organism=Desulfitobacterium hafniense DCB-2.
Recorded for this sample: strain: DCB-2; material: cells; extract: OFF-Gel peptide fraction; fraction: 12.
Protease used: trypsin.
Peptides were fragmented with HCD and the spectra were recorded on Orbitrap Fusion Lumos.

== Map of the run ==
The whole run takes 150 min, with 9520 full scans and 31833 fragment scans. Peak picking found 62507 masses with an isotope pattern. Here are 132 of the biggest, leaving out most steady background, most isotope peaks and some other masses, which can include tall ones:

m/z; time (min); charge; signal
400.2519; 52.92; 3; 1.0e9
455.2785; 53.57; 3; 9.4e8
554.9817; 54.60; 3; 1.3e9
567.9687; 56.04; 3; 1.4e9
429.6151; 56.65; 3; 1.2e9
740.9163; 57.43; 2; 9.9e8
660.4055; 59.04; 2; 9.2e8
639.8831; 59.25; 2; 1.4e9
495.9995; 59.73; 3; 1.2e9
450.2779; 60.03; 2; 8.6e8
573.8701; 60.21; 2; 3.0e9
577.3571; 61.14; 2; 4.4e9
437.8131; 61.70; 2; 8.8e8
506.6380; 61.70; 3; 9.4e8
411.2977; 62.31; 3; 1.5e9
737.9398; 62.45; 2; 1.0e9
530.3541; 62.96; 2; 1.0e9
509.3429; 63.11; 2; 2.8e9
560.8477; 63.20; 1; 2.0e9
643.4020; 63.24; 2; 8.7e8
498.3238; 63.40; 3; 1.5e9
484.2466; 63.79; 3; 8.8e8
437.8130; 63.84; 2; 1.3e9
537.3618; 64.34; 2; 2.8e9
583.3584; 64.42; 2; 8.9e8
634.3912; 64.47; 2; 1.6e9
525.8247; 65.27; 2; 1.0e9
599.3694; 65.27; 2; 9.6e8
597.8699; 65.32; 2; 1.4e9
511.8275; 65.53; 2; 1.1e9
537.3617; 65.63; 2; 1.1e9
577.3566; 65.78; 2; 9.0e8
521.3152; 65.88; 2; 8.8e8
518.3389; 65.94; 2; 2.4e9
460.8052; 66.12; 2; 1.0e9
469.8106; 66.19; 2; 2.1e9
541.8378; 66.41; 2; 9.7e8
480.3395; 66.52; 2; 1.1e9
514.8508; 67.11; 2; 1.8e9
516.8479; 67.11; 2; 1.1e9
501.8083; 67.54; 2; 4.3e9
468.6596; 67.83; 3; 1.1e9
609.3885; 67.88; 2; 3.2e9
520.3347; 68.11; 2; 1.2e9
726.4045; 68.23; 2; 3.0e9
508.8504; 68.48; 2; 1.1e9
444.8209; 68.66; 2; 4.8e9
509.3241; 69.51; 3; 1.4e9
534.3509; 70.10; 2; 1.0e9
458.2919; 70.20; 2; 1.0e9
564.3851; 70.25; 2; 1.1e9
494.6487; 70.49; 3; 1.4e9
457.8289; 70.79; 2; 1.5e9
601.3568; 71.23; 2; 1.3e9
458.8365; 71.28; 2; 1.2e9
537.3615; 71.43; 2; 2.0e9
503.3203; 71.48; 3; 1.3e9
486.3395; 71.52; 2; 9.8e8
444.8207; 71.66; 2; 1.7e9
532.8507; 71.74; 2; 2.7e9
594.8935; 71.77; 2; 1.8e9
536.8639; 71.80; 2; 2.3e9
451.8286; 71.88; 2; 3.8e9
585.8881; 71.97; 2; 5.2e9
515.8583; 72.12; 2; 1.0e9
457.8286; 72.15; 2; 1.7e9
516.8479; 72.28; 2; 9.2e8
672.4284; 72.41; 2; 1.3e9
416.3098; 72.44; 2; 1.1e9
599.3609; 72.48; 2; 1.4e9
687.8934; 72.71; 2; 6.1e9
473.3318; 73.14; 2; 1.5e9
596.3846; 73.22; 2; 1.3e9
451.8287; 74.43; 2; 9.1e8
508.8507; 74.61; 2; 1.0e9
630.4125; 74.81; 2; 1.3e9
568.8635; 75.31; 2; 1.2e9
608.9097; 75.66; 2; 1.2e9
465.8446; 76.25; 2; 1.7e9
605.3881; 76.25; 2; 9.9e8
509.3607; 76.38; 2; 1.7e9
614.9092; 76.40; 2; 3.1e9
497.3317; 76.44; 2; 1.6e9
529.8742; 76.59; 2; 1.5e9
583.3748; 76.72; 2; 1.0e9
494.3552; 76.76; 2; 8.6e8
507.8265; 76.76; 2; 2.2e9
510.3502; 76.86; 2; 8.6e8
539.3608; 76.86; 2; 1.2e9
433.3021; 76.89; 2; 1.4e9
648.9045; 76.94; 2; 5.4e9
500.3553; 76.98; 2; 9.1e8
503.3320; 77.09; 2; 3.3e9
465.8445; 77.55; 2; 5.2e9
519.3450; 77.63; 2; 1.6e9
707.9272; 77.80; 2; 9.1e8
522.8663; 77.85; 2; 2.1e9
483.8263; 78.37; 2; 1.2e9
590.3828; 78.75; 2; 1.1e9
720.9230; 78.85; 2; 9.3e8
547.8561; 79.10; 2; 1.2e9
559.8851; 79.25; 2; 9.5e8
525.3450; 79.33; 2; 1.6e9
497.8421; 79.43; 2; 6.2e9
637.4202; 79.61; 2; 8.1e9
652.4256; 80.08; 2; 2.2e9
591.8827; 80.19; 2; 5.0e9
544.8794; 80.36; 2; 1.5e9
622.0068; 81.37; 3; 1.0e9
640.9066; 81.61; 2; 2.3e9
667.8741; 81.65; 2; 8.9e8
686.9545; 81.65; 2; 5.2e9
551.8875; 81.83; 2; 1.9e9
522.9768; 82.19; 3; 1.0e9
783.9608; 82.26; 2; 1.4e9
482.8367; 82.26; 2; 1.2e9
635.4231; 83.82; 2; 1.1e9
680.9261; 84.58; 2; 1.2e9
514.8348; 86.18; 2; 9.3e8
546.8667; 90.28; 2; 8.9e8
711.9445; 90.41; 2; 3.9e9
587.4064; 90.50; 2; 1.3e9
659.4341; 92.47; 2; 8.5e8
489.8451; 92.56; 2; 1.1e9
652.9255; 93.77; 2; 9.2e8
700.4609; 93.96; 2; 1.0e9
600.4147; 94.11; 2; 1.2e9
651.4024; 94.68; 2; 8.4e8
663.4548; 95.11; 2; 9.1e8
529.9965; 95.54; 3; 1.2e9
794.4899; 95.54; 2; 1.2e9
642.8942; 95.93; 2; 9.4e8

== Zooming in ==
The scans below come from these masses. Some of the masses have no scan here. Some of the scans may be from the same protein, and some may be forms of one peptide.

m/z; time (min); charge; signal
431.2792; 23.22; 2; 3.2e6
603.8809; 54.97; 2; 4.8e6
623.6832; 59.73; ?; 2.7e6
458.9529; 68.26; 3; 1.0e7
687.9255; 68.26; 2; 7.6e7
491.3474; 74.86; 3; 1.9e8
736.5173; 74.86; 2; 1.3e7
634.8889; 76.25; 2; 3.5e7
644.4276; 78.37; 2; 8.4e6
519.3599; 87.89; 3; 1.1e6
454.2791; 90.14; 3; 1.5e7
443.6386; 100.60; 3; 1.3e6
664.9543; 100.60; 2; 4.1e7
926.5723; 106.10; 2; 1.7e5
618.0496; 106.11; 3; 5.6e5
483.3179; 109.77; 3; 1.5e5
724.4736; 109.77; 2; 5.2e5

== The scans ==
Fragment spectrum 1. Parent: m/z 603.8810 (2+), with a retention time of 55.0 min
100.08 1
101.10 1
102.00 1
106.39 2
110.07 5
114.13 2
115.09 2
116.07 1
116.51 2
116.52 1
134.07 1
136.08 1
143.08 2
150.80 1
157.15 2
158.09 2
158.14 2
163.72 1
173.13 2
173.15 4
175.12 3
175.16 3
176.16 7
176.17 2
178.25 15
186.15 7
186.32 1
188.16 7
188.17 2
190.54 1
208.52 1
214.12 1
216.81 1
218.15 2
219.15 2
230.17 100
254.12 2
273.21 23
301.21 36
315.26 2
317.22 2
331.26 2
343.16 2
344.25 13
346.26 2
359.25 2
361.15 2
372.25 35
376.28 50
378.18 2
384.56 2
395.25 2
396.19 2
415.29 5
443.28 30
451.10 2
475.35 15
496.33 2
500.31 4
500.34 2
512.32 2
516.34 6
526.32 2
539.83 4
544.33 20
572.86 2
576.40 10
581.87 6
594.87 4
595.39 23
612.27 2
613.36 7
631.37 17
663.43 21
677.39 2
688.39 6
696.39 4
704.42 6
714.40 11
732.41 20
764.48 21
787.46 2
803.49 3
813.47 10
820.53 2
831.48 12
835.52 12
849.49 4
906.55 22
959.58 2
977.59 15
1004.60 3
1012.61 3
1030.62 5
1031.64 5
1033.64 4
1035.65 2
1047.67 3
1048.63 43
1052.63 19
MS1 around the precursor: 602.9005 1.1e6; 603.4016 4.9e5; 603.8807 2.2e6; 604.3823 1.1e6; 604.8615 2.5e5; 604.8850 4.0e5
Potential peptides:
* (tmt)-AAATSTVK(tmt) - very strong, 99%
Fragment annotation: [(376.28, "y1"), (475.35, "y2"), (576.40, "y3"), (663.43, "y4"), (764.48, "y5"), (835.52, "y6"), (906.55, "y7"), (301.21, "b1"), (372.25, "b2"), (443.28, "b3"), (544.33, "b4"), (631.37, "b5"), (732.41, "b6"), (831.48, "b7"), (359.25, "y1-NH3"), (526.32, "b4-H2O"), (613.36, "b5-H2O"), (714.40, "b6-H2O"), (813.47, "b7-H2O"), (273.21, "a1"), (344.25, "a2"), (415.29, "a3"), (516.34, "a4"), (704.42, "a6"), (803.49, "a7"), (594.87, "prec-H2O^2"), (115.09, "int AA-CO"), (143.08, "int AA"), (230.17, "intact tag")]

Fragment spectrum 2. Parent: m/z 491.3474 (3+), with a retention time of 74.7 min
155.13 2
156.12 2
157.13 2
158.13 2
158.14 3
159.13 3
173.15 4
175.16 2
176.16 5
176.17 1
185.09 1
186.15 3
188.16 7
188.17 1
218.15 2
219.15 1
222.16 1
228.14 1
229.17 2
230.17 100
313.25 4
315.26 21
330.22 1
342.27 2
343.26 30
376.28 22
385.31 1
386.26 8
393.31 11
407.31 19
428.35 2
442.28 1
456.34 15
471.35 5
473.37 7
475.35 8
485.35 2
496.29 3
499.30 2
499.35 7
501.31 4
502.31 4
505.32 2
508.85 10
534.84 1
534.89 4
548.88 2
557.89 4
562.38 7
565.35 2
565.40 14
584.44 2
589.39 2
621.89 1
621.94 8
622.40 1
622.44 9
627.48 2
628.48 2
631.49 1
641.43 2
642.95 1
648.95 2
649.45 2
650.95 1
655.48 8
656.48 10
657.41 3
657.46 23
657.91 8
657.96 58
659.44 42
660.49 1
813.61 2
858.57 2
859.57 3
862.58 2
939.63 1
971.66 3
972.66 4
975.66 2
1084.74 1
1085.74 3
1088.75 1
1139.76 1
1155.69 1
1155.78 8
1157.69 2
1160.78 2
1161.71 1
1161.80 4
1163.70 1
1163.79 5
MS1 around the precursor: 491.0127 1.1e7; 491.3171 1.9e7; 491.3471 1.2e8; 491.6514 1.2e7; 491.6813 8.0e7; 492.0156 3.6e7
Potential peptides:
* (tmt)-ILK(tmt)PSVK(tmt) - very strong, 99%
Fragment annotation: [(376.28, "y1"), (475.35, "y2"), (562.38, "y3"), (659.44, "y4"), (330.22, "y4^2"), (508.85, "y5^2"), (565.40, "y6^2"), (343.26, "b1"), (456.34, "b2"), (813.61, "b3"), (407.31, "b3^2"), (499.35, "b5^2"), (548.88, "b6^2"), (641.43, "y4-H2O"), (315.26, "a1"), (428.35, "a2"), (485.35, "prec-H2O^3"), (230.17, "intact tag")]

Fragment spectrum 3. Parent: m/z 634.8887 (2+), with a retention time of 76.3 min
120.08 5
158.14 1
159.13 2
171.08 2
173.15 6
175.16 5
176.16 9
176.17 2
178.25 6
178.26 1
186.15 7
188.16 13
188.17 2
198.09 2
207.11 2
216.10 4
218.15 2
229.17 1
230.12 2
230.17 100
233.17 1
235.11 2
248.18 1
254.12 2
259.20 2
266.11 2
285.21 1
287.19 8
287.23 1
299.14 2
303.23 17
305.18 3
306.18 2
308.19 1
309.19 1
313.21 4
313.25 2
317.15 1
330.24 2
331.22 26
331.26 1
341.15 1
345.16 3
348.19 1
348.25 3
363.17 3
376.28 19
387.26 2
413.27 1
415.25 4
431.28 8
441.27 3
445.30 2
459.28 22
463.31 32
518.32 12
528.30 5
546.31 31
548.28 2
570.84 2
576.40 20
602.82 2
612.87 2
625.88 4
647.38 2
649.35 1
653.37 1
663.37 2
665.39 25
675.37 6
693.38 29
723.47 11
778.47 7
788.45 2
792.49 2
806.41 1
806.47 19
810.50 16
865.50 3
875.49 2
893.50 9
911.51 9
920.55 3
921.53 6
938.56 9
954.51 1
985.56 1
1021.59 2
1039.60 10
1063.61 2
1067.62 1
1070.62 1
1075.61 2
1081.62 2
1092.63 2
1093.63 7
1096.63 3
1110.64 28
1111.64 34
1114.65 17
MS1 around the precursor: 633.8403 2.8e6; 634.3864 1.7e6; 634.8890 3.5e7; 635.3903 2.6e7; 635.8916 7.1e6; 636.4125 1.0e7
Potential peptides:
* (tmt)-TQSFLSK(tmt) - very strong, 99%
Fragment annotation: [(376.28, "y1"), (463.31, "y2"), (576.40, "y3"), (723.47, "y4"), (810.50, "y5"), (938.56, "y6"), (331.22, "b1"), (459.28, "b2"), (546.31, "b3"), (693.38, "b4"), (806.47, "b5"), (893.50, "b6"), (445.30, "y2-H2O"), (792.49, "y5-H2O"), (920.55, "y6-H2O"), (921.53, "y6-NH3"), (441.27, "b2-H2O"), (528.30, "b3-H2O"), (675.37, "b4-H2O"), (788.45, "b5-H2O"), (875.49, "b6-H2O"), (303.23, "a1"), (431.28, "a2"), (518.32, "a3"), (665.39, "a4"), (778.47, "a5"), (865.50, "a6"), (625.88, "prec-H2O^2"), (198.09, "int QS-H2O"), (207.11, "int SF-CO"), (216.10, "int QS"), (235.11, "int SF"), (345.16, "int QSF-H2O"), (348.19, "int SFL"), (363.17, "int QSF"), (120.08, "imm. F"), (230.17, "intact tag")]

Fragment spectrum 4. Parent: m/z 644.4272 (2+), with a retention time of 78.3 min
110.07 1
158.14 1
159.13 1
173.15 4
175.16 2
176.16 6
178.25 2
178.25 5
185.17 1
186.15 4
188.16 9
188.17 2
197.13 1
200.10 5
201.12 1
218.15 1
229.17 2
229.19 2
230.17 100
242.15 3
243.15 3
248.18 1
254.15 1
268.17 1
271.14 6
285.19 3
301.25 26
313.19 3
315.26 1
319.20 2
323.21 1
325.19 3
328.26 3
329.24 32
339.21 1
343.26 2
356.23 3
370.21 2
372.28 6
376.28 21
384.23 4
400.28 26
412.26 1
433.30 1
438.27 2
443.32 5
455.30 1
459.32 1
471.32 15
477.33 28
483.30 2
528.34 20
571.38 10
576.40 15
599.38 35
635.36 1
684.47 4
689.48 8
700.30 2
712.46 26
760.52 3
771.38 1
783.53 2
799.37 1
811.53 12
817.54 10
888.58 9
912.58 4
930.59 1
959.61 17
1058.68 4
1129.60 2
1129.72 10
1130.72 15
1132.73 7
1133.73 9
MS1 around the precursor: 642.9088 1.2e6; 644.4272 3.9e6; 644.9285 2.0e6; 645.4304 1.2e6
Potential peptides:
* (tmt)-VAAGALVTK(tmt) - very strong, 99%
Fragment annotation: [(376.28, "y1"), (477.33, "y2"), (576.40, "y3"), (689.48, "y4"), (760.52, "y5"), (817.54, "y6"), (888.58, "y7"), (959.61, "y8"), (329.24, "b1"), (400.28, "b2"), (471.32, "b3"), (528.34, "b4"), (599.38, "b5"), (712.46, "b6"), (811.53, "b7"), (912.58, "b8"), (459.32, "y2-H2O"), (301.25, "a1"), (372.28, "a2"), (443.32, "a3"), (571.38, "a5"), (684.47, "a6"), (783.53, "a7"), (200.10, "int AAG"), (201.12, "int VT"), (242.15, "int GAL"), (271.14, "int AAGA"), (313.19, "int AGAL"), (230.17, "intact tag")]

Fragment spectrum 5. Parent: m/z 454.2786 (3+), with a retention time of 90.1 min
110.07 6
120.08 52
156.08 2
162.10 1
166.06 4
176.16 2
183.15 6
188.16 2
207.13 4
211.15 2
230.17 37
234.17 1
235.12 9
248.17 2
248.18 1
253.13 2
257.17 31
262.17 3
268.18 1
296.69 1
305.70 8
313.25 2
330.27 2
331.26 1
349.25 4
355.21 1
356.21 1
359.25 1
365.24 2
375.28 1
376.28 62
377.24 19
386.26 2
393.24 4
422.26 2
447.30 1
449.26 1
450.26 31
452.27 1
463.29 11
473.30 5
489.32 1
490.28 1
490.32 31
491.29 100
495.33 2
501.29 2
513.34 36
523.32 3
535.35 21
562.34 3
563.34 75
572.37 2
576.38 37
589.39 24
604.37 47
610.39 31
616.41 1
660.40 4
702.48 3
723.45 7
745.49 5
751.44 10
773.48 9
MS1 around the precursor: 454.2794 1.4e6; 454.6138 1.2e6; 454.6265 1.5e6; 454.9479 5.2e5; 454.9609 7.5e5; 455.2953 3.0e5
Potential peptides:
* (tmt)-FNLFPHK(tmt) - very strong, 99%
Fragment annotation: [(376.28, "y1"), (513.34, "y2"), (257.17, "y2^2"), (610.39, "y3"), (305.70, "y3^2"), (377.24, "b1"), (491.29, "b2"), (604.37, "b3"), (751.44, "b4"), (359.25, "y1-NH3"), (495.33, "y2-H2O"), (349.25, "a1"), (463.29, "a2"), (576.38, "a3"), (723.45, "a4"), (207.13, "int PH-CO"), (235.12, "int PH"), (110.07, "imm. H"), (120.08, "imm. F"), (230.17, "intact tag")]

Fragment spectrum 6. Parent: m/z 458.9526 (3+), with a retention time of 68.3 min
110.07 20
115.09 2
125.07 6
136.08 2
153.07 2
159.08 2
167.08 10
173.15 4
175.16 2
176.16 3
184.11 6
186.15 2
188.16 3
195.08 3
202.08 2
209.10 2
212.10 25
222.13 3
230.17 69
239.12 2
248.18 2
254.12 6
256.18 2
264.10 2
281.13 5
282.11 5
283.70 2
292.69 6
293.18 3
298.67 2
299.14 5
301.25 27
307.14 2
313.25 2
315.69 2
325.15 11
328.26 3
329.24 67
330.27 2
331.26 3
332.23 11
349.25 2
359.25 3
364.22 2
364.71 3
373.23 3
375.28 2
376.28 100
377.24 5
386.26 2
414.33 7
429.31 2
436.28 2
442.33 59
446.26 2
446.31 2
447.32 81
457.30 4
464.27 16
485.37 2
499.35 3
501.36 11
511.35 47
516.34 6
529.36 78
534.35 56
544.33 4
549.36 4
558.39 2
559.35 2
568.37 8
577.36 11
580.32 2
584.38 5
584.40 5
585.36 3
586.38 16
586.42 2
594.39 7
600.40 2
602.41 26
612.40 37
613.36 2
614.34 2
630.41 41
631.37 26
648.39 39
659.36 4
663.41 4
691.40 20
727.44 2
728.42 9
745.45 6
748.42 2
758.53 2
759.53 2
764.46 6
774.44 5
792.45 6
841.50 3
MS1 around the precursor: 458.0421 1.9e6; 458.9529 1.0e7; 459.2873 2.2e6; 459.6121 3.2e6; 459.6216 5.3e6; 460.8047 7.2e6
Potential peptides:
* (tmt)-VLSTPNSAK(tmt) - very strong, 99%
Fragment annotation: [(376.28, "y1"), (447.32, "y2"), (534.35, "y3"), (648.39, "y4"), (745.45, "y5"), (373.23, "y5^2"), (329.24, "b1"), (442.33, "b2"), (529.36, "b3"), (630.41, "b4"), (841.50, "b6"), (359.25, "y1-NH3"), (429.31, "y2-H2O"), (516.34, "y3-H2O"), (631.37, "y4-NH3"), (315.69, "y4-H2O^2"), (727.44, "y5-H2O"), (728.42, "y5-NH3"), (364.22, "y5-H2O^2"), (364.71, "y5-NH3^2"), (511.35, "b3-H2O"), (612.40, "b4-H2O"), (301.25, "a1"), (414.33, "a2"), (501.36, "a3"), (602.41, "a4"), (159.08, "int SA"), (184.11, "int PN-CO"), (202.08, "int NS"), (212.10, "int PN"), (281.13, "int PNS-H2O"), (299.14, "int PNS"), (230.17, "intact tag")]
Probably co-isolated: (tmt)-FSLNTHAK(tmt) (3+), giving b2 464.27, b3 577.36, y3 584.38, b4 691.40, b5 792.45

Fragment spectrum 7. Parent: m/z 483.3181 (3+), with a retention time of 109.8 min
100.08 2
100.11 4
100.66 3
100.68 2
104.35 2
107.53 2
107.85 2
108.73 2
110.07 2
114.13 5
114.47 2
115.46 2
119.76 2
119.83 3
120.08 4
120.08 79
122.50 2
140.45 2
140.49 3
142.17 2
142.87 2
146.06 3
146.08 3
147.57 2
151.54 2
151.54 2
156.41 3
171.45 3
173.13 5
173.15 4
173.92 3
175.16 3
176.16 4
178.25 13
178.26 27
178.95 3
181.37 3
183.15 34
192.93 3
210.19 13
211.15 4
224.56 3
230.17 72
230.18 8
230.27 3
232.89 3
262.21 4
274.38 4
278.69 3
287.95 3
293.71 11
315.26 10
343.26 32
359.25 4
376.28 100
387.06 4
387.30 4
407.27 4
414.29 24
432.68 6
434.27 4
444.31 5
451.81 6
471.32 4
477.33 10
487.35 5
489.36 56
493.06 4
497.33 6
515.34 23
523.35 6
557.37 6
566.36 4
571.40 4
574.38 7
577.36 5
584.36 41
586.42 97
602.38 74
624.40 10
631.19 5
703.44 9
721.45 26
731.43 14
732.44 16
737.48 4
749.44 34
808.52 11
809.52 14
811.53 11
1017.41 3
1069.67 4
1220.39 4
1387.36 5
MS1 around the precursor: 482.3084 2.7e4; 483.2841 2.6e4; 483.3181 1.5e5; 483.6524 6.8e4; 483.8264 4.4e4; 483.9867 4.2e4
Potential peptides:
* (tmt)-LATSFLPIK(tmt) - very strong, 99%
Fragment annotation: [(376.28, "y1"), (489.36, "y2"), (586.42, "y3"), (293.71, "y3^2"), (343.26, "b1"), (414.29, "b2"), (515.34, "b3"), (602.38, "b4"), (749.44, "b5"), (359.25, "y1-NH3"), (497.33, "b3-H2O"), (584.36, "b4-H2O"), (731.43, "b5-H2O"), (315.26, "a1"), (487.35, "a3"), (574.38, "a4"), (721.45, "a5"), (183.15, "int LP-CO"), (211.15, "int LP"), (120.08, "imm. F"), (230.17, "intact tag")]

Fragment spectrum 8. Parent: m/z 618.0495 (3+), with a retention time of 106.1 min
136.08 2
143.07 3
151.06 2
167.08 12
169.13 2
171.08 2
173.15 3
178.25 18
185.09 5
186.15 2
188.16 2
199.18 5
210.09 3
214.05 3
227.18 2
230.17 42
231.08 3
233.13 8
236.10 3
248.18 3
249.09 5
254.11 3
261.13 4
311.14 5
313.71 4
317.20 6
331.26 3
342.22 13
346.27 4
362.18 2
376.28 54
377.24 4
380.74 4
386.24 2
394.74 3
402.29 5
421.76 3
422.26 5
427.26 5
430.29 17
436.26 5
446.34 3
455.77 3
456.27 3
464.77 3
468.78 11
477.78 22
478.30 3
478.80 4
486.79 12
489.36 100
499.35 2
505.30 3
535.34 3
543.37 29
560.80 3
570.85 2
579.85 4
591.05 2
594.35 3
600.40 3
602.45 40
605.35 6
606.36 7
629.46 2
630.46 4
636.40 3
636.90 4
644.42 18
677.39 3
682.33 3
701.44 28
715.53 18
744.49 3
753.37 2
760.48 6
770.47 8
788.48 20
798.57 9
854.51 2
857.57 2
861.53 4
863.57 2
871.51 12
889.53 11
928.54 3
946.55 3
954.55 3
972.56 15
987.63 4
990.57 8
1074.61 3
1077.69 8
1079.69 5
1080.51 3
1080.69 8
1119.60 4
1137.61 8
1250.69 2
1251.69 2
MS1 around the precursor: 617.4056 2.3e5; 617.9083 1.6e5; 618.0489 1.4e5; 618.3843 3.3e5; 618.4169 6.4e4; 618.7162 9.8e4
Potential peptides:
* (tmt)-SLLTGSTTM(ox)LILK(tmt) - very strong, 99%
Fragment annotation: [(376.28, "y1"), (489.36, "y2"), (602.45, "y3"), (715.53, "y4"), (317.20, "b1"), (430.29, "b2"), (543.37, "b3"), (644.42, "b4"), (701.44, "b5"), (788.48, "b6"), (889.53, "b7"), (990.57, "b8"), (1137.61, "b9"), (1250.69, "b10"), (798.57, "y5-CH4SO"), (770.47, "b6-H2O"), (871.51, "b7-H2O"), (972.56, "b8-H2O"), (1119.60, "b9-H2O"), (402.29, "a2"), (760.48, "a6"), (861.53, "a7"), (199.18, "int LL-CO"), (227.18, "int LL"), (231.08, "int TM(ox)-H2O"), (233.13, "int M(ox)L-CO"), (249.09, "int TM(ox)"), (261.13, "int M(ox)L"), (362.18, "int TM(ox)L"), (230.17, "intact tag"), (1251.69, "b10 iso1")]

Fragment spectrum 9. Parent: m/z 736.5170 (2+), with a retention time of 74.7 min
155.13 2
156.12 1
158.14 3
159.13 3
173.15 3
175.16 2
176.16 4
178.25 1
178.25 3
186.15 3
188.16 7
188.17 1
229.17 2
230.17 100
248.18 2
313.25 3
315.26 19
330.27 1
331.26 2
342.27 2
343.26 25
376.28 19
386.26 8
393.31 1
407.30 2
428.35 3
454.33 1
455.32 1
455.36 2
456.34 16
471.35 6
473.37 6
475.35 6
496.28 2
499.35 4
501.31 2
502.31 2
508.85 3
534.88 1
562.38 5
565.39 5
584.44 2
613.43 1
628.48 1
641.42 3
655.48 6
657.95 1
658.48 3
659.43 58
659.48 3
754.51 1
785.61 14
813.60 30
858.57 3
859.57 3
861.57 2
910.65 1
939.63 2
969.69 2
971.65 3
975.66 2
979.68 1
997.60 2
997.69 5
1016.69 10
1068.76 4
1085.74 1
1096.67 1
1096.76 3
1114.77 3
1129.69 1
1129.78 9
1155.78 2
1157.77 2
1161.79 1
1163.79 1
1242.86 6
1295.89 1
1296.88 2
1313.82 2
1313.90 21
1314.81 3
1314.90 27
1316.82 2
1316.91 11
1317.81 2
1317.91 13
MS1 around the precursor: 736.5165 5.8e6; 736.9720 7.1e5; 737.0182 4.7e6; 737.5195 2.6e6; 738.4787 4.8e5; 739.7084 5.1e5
Same neutral mass as scan 2, at another charge and at about the same time. Recurring here: that scan's b3, b5^2, y1, y2, y3, y4, y5^2 and y6^2.
Potential peptides:
* (tmt)-ILK(tmt)PSVK(tmt) - very strong, 99%
Fragment annotation: [(376.28, "y1"), (475.35, "y2"), (562.38, "y3"), (659.43, "y4"), (1016.69, "y5"), (508.85, "y5^2"), (1129.78, "y6"), (565.39, "y6^2"), (343.26, "b1"), (456.34, "b2"), (813.60, "b3"), (910.65, "b4"), (997.69, "b5"), (499.35, "b5^2"), (1096.76, "b6"), (641.42, "y4-H2O"), (979.68, "b5-H2O"), (315.26, "a1"), (428.35, "a2"), (785.61, "a3"), (969.69, "a5"), (1068.76, "a6"), (455.32, "int K(tmt)P"), (471.35, "int LK(tmt)"), (230.17, "intact tag")]

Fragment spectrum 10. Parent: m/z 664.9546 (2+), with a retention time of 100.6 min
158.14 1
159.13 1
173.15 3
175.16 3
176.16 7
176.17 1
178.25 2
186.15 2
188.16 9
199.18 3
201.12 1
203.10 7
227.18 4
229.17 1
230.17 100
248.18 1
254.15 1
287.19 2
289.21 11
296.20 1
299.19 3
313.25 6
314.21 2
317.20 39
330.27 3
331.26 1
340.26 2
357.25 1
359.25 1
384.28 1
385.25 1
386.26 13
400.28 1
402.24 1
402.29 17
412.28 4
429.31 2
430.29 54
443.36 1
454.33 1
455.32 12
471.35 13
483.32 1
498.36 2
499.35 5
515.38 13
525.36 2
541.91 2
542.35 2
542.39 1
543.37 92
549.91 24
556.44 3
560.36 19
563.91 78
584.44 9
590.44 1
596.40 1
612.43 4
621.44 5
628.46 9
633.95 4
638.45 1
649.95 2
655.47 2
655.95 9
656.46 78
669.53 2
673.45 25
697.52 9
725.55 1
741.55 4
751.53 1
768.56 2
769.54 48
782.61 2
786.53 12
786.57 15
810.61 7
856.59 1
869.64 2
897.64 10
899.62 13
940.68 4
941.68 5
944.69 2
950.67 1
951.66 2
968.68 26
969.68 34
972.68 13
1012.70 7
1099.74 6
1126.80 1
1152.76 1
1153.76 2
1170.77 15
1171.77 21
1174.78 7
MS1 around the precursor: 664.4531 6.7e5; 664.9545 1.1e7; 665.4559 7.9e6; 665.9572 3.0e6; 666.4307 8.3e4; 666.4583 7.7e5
Potential peptides:
* (tmt)-SLLILK(tmt)PS - very strong, 99%
Fragment annotation: [(203.10, "y2"), (560.36, "y3"), (673.45, "y4"), (786.53, "y5"), (899.62, "y6"), (1012.70, "y7"), (317.20, "b1"), (430.29, "b2"), (543.37, "b3"), (656.46, "b4"), (769.54, "b5"), (1126.80, "b6"), (563.91, "b6^2"), (612.43, "b7^2"), (542.35, "y3-H2O"), (412.28, "b2-H2O"), (525.36, "b3-H2O"), (638.45, "b4-H2O"), (751.53, "b5-H2O"), (289.21, "a1"), (402.29, "a2"), (515.38, "a3"), (628.46, "a4"), (741.55, "a5"), (655.95, "prec-H2O^2"), (199.18, "int LL-CO"), (227.18, "int LL"), (340.26, "int LLI"), (443.36, "int LK(tmt)-CO"), (455.32, "int K(tmt)P"), (471.35, "int LK(tmt)"), (584.44, "int ILK(tmt)"), (697.52, "int LILK(tmt)"), (230.17, "intact tag")]

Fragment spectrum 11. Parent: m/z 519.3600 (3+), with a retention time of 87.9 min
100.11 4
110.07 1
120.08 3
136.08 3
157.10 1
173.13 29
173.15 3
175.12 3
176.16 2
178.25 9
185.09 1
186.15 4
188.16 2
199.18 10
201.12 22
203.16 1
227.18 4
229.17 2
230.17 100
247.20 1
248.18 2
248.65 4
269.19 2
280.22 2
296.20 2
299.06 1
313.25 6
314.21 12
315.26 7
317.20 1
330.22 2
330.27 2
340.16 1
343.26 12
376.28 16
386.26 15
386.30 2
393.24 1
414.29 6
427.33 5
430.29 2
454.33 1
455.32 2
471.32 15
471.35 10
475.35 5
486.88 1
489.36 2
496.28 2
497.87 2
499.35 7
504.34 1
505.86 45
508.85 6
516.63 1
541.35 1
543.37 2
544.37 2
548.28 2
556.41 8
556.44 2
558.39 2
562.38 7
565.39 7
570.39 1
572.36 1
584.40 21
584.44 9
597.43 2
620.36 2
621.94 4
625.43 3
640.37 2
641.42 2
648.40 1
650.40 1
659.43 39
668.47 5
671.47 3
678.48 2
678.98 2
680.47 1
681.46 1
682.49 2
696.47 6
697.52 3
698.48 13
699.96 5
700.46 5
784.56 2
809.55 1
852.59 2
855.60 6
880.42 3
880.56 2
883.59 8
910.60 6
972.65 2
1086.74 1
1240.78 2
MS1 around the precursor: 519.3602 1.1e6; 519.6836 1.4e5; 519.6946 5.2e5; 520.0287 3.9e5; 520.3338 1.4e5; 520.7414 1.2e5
Relative to scan 2, the neutral mass is about 84.04 Da heavier. Recurring here: scan 2's y1, y2, y3, y4, y4^2, y5^2 and y6^2.
Potential peptides:
* SLLILK(tmt)PSVK(tmt) - very strong, 99%
Fragment annotation: [(376.28, "y1"), (475.35, "y2"), (562.38, "y3"), (659.43, "y4"), (330.22, "y4^2"), (508.85, "y5^2"), (565.39, "y6^2"), (621.94, "y7^2"), (678.48, "y8^2"), (201.12, "b2"), (314.21, "b3"), (544.37, "y3-H2O"), (641.42, "y4-H2O"), (296.20, "b3-H2O"), (173.13, "a2"), (584.44, "int ILK(tmt)"), (697.52, "int LILK(tmt)"), (230.17, "intact tag"), (678.98, "y8^2 iso1")]

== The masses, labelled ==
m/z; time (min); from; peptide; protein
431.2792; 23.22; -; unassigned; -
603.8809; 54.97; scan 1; (tmt)-AAATSTVK(tmt); UDP-3-O-(3-hydroxymyristoyl)-like protein (B8FWK5)
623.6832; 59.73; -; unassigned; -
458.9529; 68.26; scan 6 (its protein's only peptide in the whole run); (tmt)-VLSTPNSAK(tmt); rqcP (rests on one peptide)
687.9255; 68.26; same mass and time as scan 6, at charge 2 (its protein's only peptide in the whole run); (tmt)-VLSTPNSAK(tmt); rqcP (rests on one peptide)
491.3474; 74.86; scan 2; (tmt)-ILK(tmt)PSVK(tmt); rplC
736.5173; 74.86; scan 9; (tmt)-ILK(tmt)PSVK(tmt); rplC
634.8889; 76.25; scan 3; (tmt)-TQSFLSK(tmt); ABC transporter related (B8FYZ3)
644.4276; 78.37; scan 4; (tmt)-VAAGALVTK(tmt); UDP-3-O-(3-hydroxymyristoyl)-like protein (B8FWK5)
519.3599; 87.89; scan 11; SLLILK(tmt)PSVK(tmt); rplC
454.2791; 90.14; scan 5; (tmt)-FNLFPHK(tmt); ABC transporter related (B8FYZ3)
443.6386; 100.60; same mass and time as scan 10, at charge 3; (tmt)-SLLILK(tmt)PS; rplC
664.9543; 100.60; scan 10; (tmt)-SLLILK(tmt)PS; rplC
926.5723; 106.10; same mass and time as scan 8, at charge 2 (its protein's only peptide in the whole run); (tmt)-SLLTGSTTM(ox)LILK(tmt); Transcriptional regulator, PadR-like family (B8FYD5) (rests on one peptide)
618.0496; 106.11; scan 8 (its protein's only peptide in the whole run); (tmt)-SLLTGSTTM(ox)LILK(tmt); Transcriptional regulator, PadR-like family (B8FYD5) (rests on one peptide)
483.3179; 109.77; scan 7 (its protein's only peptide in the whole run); (tmt)-LATSFLPIK(tmt); Methyltransferase type 11 domain-containing protein (B8FX67) (rests on one peptide)
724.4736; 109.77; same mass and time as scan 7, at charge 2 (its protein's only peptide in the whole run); (tmt)-LATSFLPIK(tmt); Methyltransferase type 11 domain-containing protein (B8FX67) (rests on one peptide)

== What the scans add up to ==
- Scans 1 and 4: 2 peptides of UDP-3-O-(3-hydroxymyristoyl)-like protein (Dhaf_4502, B8FWK5). These scans cover residues 140-147 and 286-294 of its 322 residues.
- Scans 2, 9, 10 and 11: 3 peptides of Large ribosomal subunit protein uL3 (rplC, Q250N2). These scans cover residues 201-210 of its 212 residues.
- Scans 3 and 5: 2 peptides of ABC transporter related (Dhaf_4750, B8FYZ3). These scans cover residues 85-91 and 231-237 of its 239 residues.